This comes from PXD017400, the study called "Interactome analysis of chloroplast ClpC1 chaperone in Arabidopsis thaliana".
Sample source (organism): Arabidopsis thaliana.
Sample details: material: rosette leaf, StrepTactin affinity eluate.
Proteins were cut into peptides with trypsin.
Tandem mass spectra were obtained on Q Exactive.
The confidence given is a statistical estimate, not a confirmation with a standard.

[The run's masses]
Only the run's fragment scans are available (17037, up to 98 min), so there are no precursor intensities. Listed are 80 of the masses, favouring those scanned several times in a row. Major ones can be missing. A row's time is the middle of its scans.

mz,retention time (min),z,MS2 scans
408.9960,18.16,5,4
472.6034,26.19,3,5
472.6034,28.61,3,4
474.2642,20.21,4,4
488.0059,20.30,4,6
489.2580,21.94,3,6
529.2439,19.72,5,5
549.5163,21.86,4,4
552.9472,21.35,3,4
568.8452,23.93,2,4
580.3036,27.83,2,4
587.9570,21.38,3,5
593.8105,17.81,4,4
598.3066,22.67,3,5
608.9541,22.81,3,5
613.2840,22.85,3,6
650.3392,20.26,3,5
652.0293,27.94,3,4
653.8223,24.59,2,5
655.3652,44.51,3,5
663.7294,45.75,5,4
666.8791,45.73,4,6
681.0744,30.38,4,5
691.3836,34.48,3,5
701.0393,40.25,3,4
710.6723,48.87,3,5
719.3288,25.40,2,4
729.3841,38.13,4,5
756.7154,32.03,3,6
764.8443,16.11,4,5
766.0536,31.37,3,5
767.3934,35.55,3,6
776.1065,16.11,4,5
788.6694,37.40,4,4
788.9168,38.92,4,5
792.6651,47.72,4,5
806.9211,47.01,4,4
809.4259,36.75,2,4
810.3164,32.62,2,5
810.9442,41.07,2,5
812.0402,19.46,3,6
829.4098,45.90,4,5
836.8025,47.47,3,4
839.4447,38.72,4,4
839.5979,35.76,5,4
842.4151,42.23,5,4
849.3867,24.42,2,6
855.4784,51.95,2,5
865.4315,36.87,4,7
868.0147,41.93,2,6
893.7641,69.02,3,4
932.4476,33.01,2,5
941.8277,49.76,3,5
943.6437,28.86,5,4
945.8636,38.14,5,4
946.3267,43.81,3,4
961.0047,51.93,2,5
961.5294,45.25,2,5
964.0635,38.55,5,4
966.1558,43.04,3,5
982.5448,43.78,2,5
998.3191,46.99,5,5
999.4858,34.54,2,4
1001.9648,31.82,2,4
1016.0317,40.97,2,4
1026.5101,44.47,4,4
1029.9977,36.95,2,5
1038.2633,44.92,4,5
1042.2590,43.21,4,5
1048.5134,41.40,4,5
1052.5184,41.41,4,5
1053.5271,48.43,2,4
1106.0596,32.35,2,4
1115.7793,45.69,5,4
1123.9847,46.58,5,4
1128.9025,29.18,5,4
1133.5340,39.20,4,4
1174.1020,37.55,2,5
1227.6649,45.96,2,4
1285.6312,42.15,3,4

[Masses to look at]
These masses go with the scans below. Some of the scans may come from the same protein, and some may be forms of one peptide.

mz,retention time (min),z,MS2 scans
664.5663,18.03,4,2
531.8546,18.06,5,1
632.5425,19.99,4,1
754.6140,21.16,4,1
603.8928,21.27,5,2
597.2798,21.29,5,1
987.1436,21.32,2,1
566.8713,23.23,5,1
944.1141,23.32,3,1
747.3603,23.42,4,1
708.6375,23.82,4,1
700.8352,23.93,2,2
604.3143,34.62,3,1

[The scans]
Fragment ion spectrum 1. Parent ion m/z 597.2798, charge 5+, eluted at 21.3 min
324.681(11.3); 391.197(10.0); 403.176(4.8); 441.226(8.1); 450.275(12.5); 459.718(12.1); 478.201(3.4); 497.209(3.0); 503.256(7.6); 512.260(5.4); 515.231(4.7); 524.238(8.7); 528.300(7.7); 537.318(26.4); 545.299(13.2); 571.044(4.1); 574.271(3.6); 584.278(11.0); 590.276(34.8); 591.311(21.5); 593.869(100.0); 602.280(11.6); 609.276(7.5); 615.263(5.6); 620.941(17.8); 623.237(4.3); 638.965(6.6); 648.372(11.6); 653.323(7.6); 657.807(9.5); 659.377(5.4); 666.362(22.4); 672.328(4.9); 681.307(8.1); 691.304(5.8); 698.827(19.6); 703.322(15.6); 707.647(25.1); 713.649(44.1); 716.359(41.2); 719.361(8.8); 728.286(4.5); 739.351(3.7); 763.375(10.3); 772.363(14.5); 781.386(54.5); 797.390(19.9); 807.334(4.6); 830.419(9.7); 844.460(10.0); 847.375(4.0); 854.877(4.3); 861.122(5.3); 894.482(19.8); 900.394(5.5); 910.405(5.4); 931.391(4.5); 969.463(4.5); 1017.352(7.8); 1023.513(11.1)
Shortlist: no reliable match

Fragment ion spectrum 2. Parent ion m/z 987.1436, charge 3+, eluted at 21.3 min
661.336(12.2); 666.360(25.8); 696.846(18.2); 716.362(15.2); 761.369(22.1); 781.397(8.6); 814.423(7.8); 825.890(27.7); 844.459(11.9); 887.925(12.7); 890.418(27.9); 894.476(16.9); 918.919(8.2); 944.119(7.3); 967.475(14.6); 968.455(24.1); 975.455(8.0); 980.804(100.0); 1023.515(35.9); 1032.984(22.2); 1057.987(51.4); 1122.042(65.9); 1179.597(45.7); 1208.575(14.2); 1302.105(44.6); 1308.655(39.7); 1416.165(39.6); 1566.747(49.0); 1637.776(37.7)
Shortlist: {"KGGLSTGDKPGGEHAEEEGVEIDESKFR isolated at M+1": 0.99}
Annotation:
mz,ion
661.336,b14++
666.360,y5
696.846,b15++
716.362,b8
761.369,b16++
781.397,y6
825.890,b17++
844.459,b9
887.925,y15++
890.418,b18++
894.476,y7
918.919,b19++
944.119,y27+++
968.455,b20++
980.804,parent-H2O+++
1023.515,y8
1032.984,b21++
1057.987,y19++
1122.042,y20++
1179.597,y10
1302.105,y24++
1308.655,y11
1566.747,y13
1637.776,y14

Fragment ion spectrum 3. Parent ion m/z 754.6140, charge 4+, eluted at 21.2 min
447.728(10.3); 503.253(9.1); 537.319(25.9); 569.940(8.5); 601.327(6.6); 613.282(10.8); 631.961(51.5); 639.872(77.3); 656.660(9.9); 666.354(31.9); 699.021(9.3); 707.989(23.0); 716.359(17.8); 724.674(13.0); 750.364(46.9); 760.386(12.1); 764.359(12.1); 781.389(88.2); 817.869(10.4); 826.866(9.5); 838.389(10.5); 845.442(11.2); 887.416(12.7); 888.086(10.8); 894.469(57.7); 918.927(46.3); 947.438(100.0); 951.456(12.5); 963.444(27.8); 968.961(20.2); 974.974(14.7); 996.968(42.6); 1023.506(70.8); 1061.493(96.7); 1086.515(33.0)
Shortlist: {"KGGLSTGDKPGGEH[Carbamidomethyl]AEEEGVEIDESKFR": 0.10, "KGGLSTGDKPGGE[Carbamidomethyl]HAEEEGVEIDESKFR": 0.05, "KGGLSTGDKPGGEHAE[Carbamidomethyl]EEGVEIDESKFR": 0.05, "KGGLSTGDKPGGEHAEE[Carbamidomethyl]EGVEIDESKFR": 0.05}
Positional isomers that this scan does not fully resolve.
Annotation for the first candidate:
mz,ion
503.253,y8-H2O++
537.319,y4
569.940,b17+++
601.327,b7
631.961,b19+++
666.354,y5
707.989,b21+++
716.359,b8
724.674,y19+++
750.364,parent-NH3++++
764.359,y6-NH3
781.389,y6
887.416,y24+++
894.469,y7
918.927,b18++
947.438,b19++
996.968,b20++
1023.506,y8
1061.493,b21++
1086.515,y19++

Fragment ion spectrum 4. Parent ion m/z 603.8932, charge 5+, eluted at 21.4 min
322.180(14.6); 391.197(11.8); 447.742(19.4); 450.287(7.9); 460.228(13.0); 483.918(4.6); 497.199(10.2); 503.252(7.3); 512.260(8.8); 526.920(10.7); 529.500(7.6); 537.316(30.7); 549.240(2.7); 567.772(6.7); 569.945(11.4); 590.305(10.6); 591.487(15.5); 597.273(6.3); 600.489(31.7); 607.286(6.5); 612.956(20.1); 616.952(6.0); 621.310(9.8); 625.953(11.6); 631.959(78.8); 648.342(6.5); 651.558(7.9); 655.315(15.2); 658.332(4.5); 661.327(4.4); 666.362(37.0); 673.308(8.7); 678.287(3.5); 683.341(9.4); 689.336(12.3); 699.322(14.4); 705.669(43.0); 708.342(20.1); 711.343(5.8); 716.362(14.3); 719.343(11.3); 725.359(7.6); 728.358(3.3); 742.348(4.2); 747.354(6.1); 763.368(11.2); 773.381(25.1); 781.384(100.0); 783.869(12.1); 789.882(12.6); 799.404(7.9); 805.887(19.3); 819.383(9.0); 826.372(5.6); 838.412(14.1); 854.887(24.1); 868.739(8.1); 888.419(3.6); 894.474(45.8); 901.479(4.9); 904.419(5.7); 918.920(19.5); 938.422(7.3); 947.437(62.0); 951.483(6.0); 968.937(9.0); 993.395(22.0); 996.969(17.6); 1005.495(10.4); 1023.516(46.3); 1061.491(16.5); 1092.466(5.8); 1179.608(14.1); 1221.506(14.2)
Shortlist: {"K[Carbamidomethyl]GGLSTGDKPGGEHAEEEGVEIDESKFR": 0.25, "KGGLSTGDK[Carbamidomethyl]PGGEHAEEEGVEIDESKFR": 0.20, "[Carbamidomethyl]-KGGLSTGDKPGGEHAEEEGVEIDESKFR": 0.15, "KGGLSTGD[Carbamidomethyl]KPGGEHAEEEGVEIDESKFR": 0.05}
Positional isomers that this scan does not fully resolve.
Annotation for the first candidate:
mz,ion
391.197,y6++
447.742,y7++
450.287,y3
460.228,b14+++
503.252,y8-H2O++
512.260,y8++
526.920,b16+++
537.316,y4
549.240,int PGGEHA
569.945,b17+++
590.305,y10++
600.489,parent-NH3^5
612.956,b18+++
621.310,b13++
631.959,b19+++
648.342,y5-H2O
666.362,y5
673.308,y18+++
705.669,y19+++
716.362,b15-H2O++
719.343,y12++
725.359,b15++
763.368,y6-H2O
773.381,b8
781.384,y6
783.869,y13++
789.882,b16++
819.383,y14++
894.474,y7
901.479,b9
918.920,b18++
938.422,b19-H2O++
947.437,b19++
996.969,b20++
1005.495,y8-H2O
1023.516,y8
1061.491,b21++
1179.608,y10

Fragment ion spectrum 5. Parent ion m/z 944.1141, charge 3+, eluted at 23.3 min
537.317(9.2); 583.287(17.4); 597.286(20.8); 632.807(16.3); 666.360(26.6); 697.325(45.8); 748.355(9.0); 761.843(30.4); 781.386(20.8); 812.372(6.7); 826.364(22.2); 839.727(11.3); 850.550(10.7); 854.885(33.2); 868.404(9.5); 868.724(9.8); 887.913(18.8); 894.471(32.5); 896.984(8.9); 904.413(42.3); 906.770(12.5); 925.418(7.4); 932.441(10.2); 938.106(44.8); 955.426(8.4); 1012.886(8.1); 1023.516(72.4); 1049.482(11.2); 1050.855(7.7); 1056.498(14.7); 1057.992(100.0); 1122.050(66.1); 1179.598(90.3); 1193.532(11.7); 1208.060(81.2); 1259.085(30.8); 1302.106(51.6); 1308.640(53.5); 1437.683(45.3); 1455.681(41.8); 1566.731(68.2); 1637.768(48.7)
Shortlist: {"GGLSTGDKPGGEHAEEEGVEIDESKFR": 0.99}
Annotation:
mz,ion
537.317,y4
597.286,b13++
632.807,b14++
666.360,y5
697.325,b15++
761.843,b16++
781.386,y6
826.364,b17++
854.885,b18++
868.404,y24+++
887.913,y15++
894.471,y7
904.413,b19++
938.106,parent-H2O+++
1023.516,y8
1049.482,y19-NH3++
1056.498,b12
1057.992,y19++
1122.050,y20++
1179.598,y10
1208.060,y22++
1302.106,y24++
1308.640,y11
1437.683,y12
1566.731,y13
1637.768,y14

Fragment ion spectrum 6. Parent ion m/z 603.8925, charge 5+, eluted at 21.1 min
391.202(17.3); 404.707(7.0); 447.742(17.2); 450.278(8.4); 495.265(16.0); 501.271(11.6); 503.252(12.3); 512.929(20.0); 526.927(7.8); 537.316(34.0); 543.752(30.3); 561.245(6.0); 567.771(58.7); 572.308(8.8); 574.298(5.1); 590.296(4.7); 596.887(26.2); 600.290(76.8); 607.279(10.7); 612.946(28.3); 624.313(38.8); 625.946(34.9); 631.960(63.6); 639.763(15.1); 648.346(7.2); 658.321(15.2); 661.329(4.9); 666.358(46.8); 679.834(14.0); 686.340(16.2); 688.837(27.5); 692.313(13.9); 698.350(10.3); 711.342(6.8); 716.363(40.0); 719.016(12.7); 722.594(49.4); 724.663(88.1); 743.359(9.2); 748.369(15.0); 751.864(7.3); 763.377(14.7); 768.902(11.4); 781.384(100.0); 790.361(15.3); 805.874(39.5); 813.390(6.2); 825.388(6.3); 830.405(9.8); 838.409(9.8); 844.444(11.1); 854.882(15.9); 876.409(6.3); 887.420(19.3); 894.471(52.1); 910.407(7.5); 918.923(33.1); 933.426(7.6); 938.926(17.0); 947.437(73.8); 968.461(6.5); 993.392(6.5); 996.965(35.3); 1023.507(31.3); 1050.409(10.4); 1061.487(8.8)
Shortlist: {"KGGLSTGDKPGGEHAEEE[Carbamidomethyl]GVEIDESKFR": 0.20, "KGGLSTGDKPGGEHAE[Carbamidomethyl]EEGVEIDESKFR": 0.20, "KGGLSTGDKPGGEHAEE[Carbamidomethyl]EGVEIDESKFR": 0.20, "KGGLSTGDKPGGEH[Carbamidomethyl]AEEEGVEIDESKFR": 0.05}
Positional isomers that this scan does not fully resolve.
Annotation for the first candidate:
mz,ion
391.202,y6++
447.742,y7++
450.278,y3
503.252,y8-H2O++
537.316,y4
590.296,y10++
600.290,parent-H2O^5
612.946,b18+++
631.960,b19+++
648.346,y5-H2O
661.329,b14++
666.358,y5
692.313,y18+++
698.350,b8-H2O
716.363,b8
724.663,y19+++
763.377,y6-H2O
781.384,y6
844.444,b9
887.420,y24+++
894.471,y7
910.407,b18-NH3++
918.923,b18++
938.926,b19-NH3++
947.437,b19++
996.965,b20++
1023.507,y8
1061.487,b21++

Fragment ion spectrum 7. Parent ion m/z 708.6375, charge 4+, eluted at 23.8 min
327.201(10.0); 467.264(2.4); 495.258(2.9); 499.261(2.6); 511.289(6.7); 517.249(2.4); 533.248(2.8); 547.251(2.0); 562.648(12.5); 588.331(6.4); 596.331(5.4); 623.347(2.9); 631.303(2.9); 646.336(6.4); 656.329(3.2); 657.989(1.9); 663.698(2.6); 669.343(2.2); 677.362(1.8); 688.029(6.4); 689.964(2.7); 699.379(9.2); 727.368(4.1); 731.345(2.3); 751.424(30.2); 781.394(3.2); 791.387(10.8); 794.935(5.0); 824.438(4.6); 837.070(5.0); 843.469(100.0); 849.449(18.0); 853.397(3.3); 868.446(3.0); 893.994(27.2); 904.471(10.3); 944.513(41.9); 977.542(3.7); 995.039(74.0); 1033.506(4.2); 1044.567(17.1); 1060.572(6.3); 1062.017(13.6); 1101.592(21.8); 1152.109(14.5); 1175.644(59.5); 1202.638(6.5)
Shortlist: {"VLNTTTNVTTTPSPTKPTKPETFISR": 0.99}
Annotation:
mz,ion
327.201,b3
511.289,b5-H2O
562.648,y15+++
588.331,y10++
596.331,y16+++
623.347,y5
663.698,y18+++
727.368,b7-NH3
751.424,y13++
794.935,y14++
843.469,b8
849.449,y7
893.994,y16++
944.513,b9
977.542,y8
995.039,y18++
1044.567,y19++
1060.572,y9-H2O
1101.592,y20++
1152.109,y21++
1175.644,y10
1202.638,y22++

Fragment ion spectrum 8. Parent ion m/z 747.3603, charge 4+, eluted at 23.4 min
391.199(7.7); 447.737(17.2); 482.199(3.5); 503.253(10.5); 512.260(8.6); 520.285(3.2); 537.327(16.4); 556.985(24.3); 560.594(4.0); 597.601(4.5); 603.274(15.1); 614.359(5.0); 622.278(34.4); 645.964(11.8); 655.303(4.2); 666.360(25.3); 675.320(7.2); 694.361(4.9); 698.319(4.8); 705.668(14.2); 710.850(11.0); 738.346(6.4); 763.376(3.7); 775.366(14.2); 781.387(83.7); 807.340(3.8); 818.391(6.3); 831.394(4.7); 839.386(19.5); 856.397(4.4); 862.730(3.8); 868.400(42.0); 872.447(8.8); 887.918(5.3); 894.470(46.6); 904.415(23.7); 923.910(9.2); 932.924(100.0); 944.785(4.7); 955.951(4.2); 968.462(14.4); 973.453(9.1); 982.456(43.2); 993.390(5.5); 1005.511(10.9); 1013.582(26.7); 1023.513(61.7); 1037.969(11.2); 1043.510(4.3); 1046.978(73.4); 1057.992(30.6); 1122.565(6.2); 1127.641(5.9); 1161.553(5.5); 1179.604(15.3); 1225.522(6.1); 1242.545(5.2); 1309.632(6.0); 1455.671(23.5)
Shortlist: {"KGGLS[Formyl]TGDKPGGEHAEEEGVEIDESKFR": 0.15, "KGGLST[Formyl]GDKPGGEHAEEEGVEIDESKFR": 0.10, "[Formyl]-KGGLSTGDKPGGEHAEEEGVEIDESKFR": 0.05}
Positional isomers that this scan does not fully resolve.
Annotation for the first candidate:
mz,ion
391.199,y6++
447.737,y7++
503.253,y8-H2O++
512.260,y8++
520.285,y4-NH3
603.274,b18+++
622.278,b19+++
655.303,b20+++
666.360,y5
675.320,b14++
698.319,b21+++
705.668,y19+++
710.850,b15++
763.376,y6-H2O
775.366,b16++
781.387,y6
839.386,y23+++
872.447,b9
887.918,y15++
894.470,y7
904.415,b18++
923.910,b19-H2O++
932.924,b19++
973.453,b20-H2O++
982.456,b20++
1005.511,y8-H2O
1023.513,y8
1037.969,b21-H2O++
1046.978,b21++
1057.992,y19++
1122.565,y9
1179.604,y10

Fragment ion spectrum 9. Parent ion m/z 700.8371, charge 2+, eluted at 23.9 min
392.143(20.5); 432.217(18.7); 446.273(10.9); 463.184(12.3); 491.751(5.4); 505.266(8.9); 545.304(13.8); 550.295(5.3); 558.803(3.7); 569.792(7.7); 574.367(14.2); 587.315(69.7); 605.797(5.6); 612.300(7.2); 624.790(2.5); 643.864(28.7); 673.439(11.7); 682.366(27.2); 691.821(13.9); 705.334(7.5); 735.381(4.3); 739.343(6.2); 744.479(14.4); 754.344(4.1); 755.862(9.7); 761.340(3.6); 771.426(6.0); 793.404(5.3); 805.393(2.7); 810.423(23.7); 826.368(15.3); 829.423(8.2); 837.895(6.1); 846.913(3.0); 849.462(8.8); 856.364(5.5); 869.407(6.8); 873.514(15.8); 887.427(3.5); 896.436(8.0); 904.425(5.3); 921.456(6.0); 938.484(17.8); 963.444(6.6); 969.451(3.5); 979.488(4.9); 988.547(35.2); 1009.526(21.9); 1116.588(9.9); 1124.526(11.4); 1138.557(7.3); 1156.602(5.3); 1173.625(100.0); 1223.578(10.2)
Shortlist: {"[Formyl]-SFEAQQHLAEGR": 0.45, "S[Formyl]FEAQQHLAEGR": 0.40}
Positional isomers that this scan does not fully resolve.
Annotation for the first candidate:
mz,ion
392.143,b3
432.217,y4
463.184,b4
505.266,y9++
545.304,y5
569.792,y10++
682.366,y6
691.821,parent-H2O++
793.404,y7-NH3
810.423,y7
856.364,b7
921.456,y8-NH3
938.484,y8
969.451,b8
1009.526,y9
1138.557,y10

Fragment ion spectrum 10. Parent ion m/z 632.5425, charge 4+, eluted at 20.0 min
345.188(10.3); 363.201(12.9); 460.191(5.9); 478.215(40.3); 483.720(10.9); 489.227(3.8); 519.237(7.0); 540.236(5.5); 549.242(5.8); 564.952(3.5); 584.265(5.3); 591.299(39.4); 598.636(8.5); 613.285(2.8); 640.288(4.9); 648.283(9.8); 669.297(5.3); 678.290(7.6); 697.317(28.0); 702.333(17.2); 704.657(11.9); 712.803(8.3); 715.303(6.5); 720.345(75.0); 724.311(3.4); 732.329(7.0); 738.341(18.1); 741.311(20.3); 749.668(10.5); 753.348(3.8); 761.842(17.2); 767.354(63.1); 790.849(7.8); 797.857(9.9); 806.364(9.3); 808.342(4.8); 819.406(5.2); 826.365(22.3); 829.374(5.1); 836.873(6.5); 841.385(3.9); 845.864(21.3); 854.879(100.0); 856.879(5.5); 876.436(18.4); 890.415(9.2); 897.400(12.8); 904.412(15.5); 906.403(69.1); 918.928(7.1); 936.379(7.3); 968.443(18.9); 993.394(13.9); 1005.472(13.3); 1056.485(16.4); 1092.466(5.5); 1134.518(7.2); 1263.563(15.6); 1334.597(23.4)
Relative to scan 5, this peptide measures about 303.18 Da lighter. Recurring here: that scan's b12, b15++, b16++, b17++, b18++ and b19++. Moved by the same mass: scan 5's y6 to 478.215 (y4 here), y7 to 591.299 (y5 here), y8 to 720.345 (y6 here), y10 to 876.436 (y8 here), y11 to 1005.472 (y9 here).
Shortlist: {"GGLSTGDKPGGEHAEEEGVEIDESK": 0.99}
Annotation:
mz,ion
478.215,y4
549.242,int PGGEHA
591.299,y5
697.317,b15++
702.333,y6-H2O
704.657,y20+++
720.345,y6
738.341,y21+++
761.842,b16++
767.354,y22+++
819.406,y7
826.365,b17++
829.374,y15++
845.864,b18-H2O++
854.879,b18++
876.436,y8
897.400,y17-H2O++
904.412,b19++
906.403,y17++
1005.472,y9
1056.485,b12
1134.518,y10
1263.563,y11
1334.597,y12

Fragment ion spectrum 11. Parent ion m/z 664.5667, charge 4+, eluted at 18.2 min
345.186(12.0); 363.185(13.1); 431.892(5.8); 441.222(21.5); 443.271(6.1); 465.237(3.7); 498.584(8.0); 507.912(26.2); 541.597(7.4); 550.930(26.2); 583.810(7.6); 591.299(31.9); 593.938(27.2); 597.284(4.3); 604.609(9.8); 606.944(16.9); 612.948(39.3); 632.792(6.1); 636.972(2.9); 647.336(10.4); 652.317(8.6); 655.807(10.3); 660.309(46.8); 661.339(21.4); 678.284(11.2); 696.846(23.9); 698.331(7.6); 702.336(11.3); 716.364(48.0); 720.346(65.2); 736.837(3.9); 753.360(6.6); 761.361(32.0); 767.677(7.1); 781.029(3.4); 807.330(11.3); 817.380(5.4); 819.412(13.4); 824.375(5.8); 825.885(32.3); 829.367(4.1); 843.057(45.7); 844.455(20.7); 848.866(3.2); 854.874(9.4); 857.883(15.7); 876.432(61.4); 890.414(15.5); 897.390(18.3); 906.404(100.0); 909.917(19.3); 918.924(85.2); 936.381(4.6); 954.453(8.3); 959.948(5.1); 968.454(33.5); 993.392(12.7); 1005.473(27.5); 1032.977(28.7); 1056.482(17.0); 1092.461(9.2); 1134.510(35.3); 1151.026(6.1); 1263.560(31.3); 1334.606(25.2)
Against scan 10, the neutral mass is about 128.10 Da heavier. Shared peaks include scan 10's y7, y8, y9, y10, y11, y12, y15++ and y17++. Shifted by that mass, divided by the ion's charge: that scan's b15++ to 761.361 (b16++ here), b16++ to 825.885 (b17++ here), b17++ to 890.414 (b18++ here), b18++ to 918.924 (b19++ here), b19++ to 968.454 (b20++ here).
Shortlist: {"KGGLSTGDKPGGEHAEEEGVEIDESK": 0.99}
Annotation:
mz,ion
363.185,y3
441.222,b14+++
507.912,b16+++
550.930,b17+++
591.299,y5
593.938,b18+++
604.609,y17+++
612.948,b19+++
652.317,b14-H2O++
660.309,parent-NH3++++
661.339,b14++
696.846,b15++
702.336,y6-H2O
716.364,b8
720.346,y6
761.361,b16++
817.380,b17-NH3++
819.412,y7
825.885,b17++
829.367,y15++
843.057,y25+++
844.455,b9
848.866,y16-H2O++
857.883,y16++
876.432,y8
890.414,b18++
897.390,y17-H2O++
906.404,y17++
909.917,b19-H2O++
918.924,b19++
959.948,b20-NH3++
968.454,b20++
1005.473,y9
1032.977,b21++
1056.482,y20++
1134.510,y10
1263.560,y11
1334.606,y12

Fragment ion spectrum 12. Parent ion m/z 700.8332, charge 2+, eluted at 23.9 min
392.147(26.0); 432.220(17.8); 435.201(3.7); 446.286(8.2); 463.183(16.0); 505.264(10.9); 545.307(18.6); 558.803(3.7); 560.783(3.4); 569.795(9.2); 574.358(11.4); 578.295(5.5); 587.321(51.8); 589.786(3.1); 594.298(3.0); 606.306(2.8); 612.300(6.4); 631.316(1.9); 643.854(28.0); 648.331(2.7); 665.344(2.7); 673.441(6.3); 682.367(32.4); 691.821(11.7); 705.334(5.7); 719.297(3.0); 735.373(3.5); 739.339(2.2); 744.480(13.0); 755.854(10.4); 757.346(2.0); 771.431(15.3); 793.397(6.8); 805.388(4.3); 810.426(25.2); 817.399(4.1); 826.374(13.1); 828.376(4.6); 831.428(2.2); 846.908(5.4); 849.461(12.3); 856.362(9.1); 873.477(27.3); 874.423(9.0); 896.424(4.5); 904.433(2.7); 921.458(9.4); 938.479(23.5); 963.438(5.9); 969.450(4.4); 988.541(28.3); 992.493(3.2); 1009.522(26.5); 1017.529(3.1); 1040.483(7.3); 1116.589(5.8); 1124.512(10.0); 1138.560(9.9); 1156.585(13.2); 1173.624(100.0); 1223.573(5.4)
Shortlist: {"[Formyl]-SFEAQQHLAEGR": 0.60, "S[Formyl]FEAQQHLAEGR": 0.25}
Positional isomers that this scan does not fully resolve.
Annotation for the first candidate:
mz,ion
392.147,b3
432.220,y4
463.183,b4
505.264,y9++
545.307,y5
560.783,y10-H2O++
665.344,y6-NH3
682.367,y6
691.821,parent-H2O++
719.297,b6
793.397,y7-NH3
810.426,y7
856.362,b7
921.458,y8-NH3
938.479,y8
969.450,b8
992.493,y9-NH3
1009.522,y9
1040.483,b9
1138.560,y10

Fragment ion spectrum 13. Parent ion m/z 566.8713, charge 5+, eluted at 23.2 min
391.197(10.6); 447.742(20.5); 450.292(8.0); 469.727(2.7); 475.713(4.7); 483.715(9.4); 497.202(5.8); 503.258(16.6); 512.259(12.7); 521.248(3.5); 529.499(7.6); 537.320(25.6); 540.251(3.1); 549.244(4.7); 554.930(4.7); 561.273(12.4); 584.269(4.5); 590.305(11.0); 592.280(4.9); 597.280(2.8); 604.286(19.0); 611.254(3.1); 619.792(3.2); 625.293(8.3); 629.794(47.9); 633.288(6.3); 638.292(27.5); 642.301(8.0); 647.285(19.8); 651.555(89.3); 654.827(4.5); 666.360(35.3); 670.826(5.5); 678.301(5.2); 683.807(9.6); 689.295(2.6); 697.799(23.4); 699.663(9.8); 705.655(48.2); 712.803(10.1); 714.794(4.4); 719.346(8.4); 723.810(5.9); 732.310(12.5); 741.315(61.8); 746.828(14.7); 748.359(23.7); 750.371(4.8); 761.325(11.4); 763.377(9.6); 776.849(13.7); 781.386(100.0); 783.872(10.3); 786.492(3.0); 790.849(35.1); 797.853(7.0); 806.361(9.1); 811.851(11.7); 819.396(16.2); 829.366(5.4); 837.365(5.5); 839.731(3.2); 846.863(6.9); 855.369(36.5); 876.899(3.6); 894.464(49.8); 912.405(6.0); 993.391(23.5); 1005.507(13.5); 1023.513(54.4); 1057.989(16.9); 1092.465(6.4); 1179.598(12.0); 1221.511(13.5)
Same neutral mass as scan 5, in a different charge state and at about the same time. Recurring here: that scan's b13++, y4, y5, y6, y7, y8, y10 and y19++.
Shortlist: {"GGLSTGDKPGGEHAEEEGVEIDESKFR": 0.99}
Annotation:
mz,ion
391.197,y6++
447.742,y7++
503.258,y8-H2O++
512.259,y8++
537.320,y4
549.244,int PGGEHA
590.305,y10++
592.280,y15+++
597.280,b13++
654.827,y11++
666.360,y5
705.655,y19+++
719.346,y12++
748.359,y20+++
763.377,y6-H2O
781.386,y6
783.872,y13++
819.396,y14++
894.464,y7
1005.507,y8-H2O
1023.513,y8
1057.989,y19++
1179.598,y10

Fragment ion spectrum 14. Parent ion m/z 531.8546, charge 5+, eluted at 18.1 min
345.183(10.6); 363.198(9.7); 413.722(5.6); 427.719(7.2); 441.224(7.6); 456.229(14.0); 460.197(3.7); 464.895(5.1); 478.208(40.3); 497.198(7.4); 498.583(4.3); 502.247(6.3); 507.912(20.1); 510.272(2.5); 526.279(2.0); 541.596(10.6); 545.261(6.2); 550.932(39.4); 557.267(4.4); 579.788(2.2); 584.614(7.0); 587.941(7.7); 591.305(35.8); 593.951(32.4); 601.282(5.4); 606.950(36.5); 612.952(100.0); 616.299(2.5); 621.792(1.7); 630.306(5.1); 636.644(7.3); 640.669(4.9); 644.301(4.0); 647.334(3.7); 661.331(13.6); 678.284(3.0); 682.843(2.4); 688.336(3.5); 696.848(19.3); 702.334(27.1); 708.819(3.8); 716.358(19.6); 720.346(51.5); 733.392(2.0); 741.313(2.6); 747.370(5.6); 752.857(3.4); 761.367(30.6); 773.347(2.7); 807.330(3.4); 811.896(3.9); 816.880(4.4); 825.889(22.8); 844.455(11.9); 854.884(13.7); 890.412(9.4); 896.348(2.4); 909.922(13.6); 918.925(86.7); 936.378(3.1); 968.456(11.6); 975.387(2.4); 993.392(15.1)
The same neutral mass as scan 11, at another charge and at about the same time. Recurring here: scan 11's b17+++, b18++, b18+++, b19++, b19+++, b20++, y5 and y6.
Shortlist: {"KGGLSTGDKPGGEHAEEEGVEIDESK": 0.90}
Annotation:
mz,ion
345.183,y3-H2O
413.722,b9-H2O++
441.224,b14+++
460.197,y4-H2O
464.895,b15+++
478.208,y4
507.912,b16+++
550.932,b17+++
591.305,y5
593.951,b18+++
612.952,b19+++
661.331,b14++
688.336,b15-NH3++
696.848,b15++
702.334,y6-H2O
716.358,b8
720.346,y6
752.857,b16-NH3++
761.367,b16++
816.880,b17-H2O++
825.889,b17++
844.455,b9
890.412,b18++
909.922,b19-H2O++
918.925,b19++
968.456,b20++

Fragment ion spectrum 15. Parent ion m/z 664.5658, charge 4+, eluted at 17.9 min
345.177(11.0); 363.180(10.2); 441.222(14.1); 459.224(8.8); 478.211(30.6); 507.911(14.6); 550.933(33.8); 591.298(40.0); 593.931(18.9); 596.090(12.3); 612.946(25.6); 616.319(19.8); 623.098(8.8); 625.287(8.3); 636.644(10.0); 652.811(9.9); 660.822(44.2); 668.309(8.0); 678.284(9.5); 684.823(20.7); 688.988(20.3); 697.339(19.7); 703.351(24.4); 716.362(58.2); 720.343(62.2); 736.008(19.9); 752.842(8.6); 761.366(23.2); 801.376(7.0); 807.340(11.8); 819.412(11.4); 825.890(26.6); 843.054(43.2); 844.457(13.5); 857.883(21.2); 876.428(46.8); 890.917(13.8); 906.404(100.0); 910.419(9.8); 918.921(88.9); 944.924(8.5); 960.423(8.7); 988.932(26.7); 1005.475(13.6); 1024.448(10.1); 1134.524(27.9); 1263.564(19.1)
The same neutral mass as scan 14, at another charge and at about the same time. Recurring here: scan 14's b16+++, b17++, b17+++, b19++, b19+++, y4, y5 and y6.
Shortlist: {"KGGLSTGDKPGGEHAEEEGVEIDESK": 0.99}
Annotation:
mz,ion
345.177,y3-H2O
441.222,b14+++
478.211,y4
507.911,b16+++
550.933,b17+++
591.298,y5
612.946,b19+++
652.811,b14-NH3++
688.988,b21+++
716.362,b8
720.343,y6
761.366,b16++
819.412,y7
825.890,b17++
843.054,y25+++
844.457,b9
857.883,y16++
876.428,y8
906.404,y17++
910.419,b19-NH3++
918.921,b19++
1005.475,y9
1024.448,b21-NH3++
1134.524,y10
1263.564,y11

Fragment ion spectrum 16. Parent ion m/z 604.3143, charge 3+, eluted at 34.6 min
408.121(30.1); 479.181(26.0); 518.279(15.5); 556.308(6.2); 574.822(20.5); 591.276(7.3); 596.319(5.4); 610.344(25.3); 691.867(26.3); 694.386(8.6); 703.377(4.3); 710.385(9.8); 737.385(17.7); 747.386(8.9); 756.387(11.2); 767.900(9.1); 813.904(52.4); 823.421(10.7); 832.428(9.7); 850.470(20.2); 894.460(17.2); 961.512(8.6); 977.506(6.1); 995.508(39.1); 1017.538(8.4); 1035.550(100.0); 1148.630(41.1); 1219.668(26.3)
Shortlist: {"AIDEYAIGQLKEFEGK": 0.99}
Annotation:
mz,ion
479.181,int DEYA
518.279,y9++
574.822,y10++
591.276,y5-H2O
610.344,y11++
691.867,y12++
737.385,y6
747.386,y13-H2O++
756.387,y13++
813.904,y14++
850.470,y7
961.512,y8-NH3
1017.538,y9-H2O
1035.550,y9
1148.630,y10
1219.668,y11

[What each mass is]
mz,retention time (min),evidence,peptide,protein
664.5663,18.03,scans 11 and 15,KGGLSTGDKPGGEHAEEEGVEIDESK,EM6
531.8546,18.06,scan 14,KGGLSTGDKPGGEHAEEEGVEIDESK,EM6
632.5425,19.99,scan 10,GGLSTGDKPGGEHAEEEGVEIDESK,EM6
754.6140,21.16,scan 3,KGGLSTGDKPGGEH[Carbamidomethyl]AEEEGVEIDESKFR (only a guess),"EM6, if the peptide is right"
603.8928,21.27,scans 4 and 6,K[Carbamidomethyl]GGLSTGDKPGGEHAEEEGVEIDESKFR (only a guess),"EM6, if the peptide is right"
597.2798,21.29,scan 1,unknown,-
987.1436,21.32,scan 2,KGGLSTGDKPGGEHAEEEGVEIDESKFR isolated at M+1,EM6
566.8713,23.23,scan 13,GGLSTGDKPGGEHAEEEGVEIDESKFR,EM6
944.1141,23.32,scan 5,GGLSTGDKPGGEHAEEEGVEIDESKFR,EM6
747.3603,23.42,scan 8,KGGLS[Formyl]TGDKPGGEHAEEEGVEIDESKFR (only a guess),"EM6, if the peptide is right"
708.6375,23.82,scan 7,VLNTTTNVTTTPSPTKPTKPETFISR,ALS
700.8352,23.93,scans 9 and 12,[Formyl]-SFEAQQHLAEGR (site uncertain),EM6
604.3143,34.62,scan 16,AIDEYAIGQLKEFEGK,HSP90-2 (or a close relative)

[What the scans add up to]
- Scans 2, 5, 9, 10, 11, 12, 13, 14 and 15: 5 peptides of Em-like protein GEA6 (EM6, Q02973). These scans cover residues 29-40 and 62-89 of its 92 residues. Scans 3, 4, 6 and 8 may belong here too.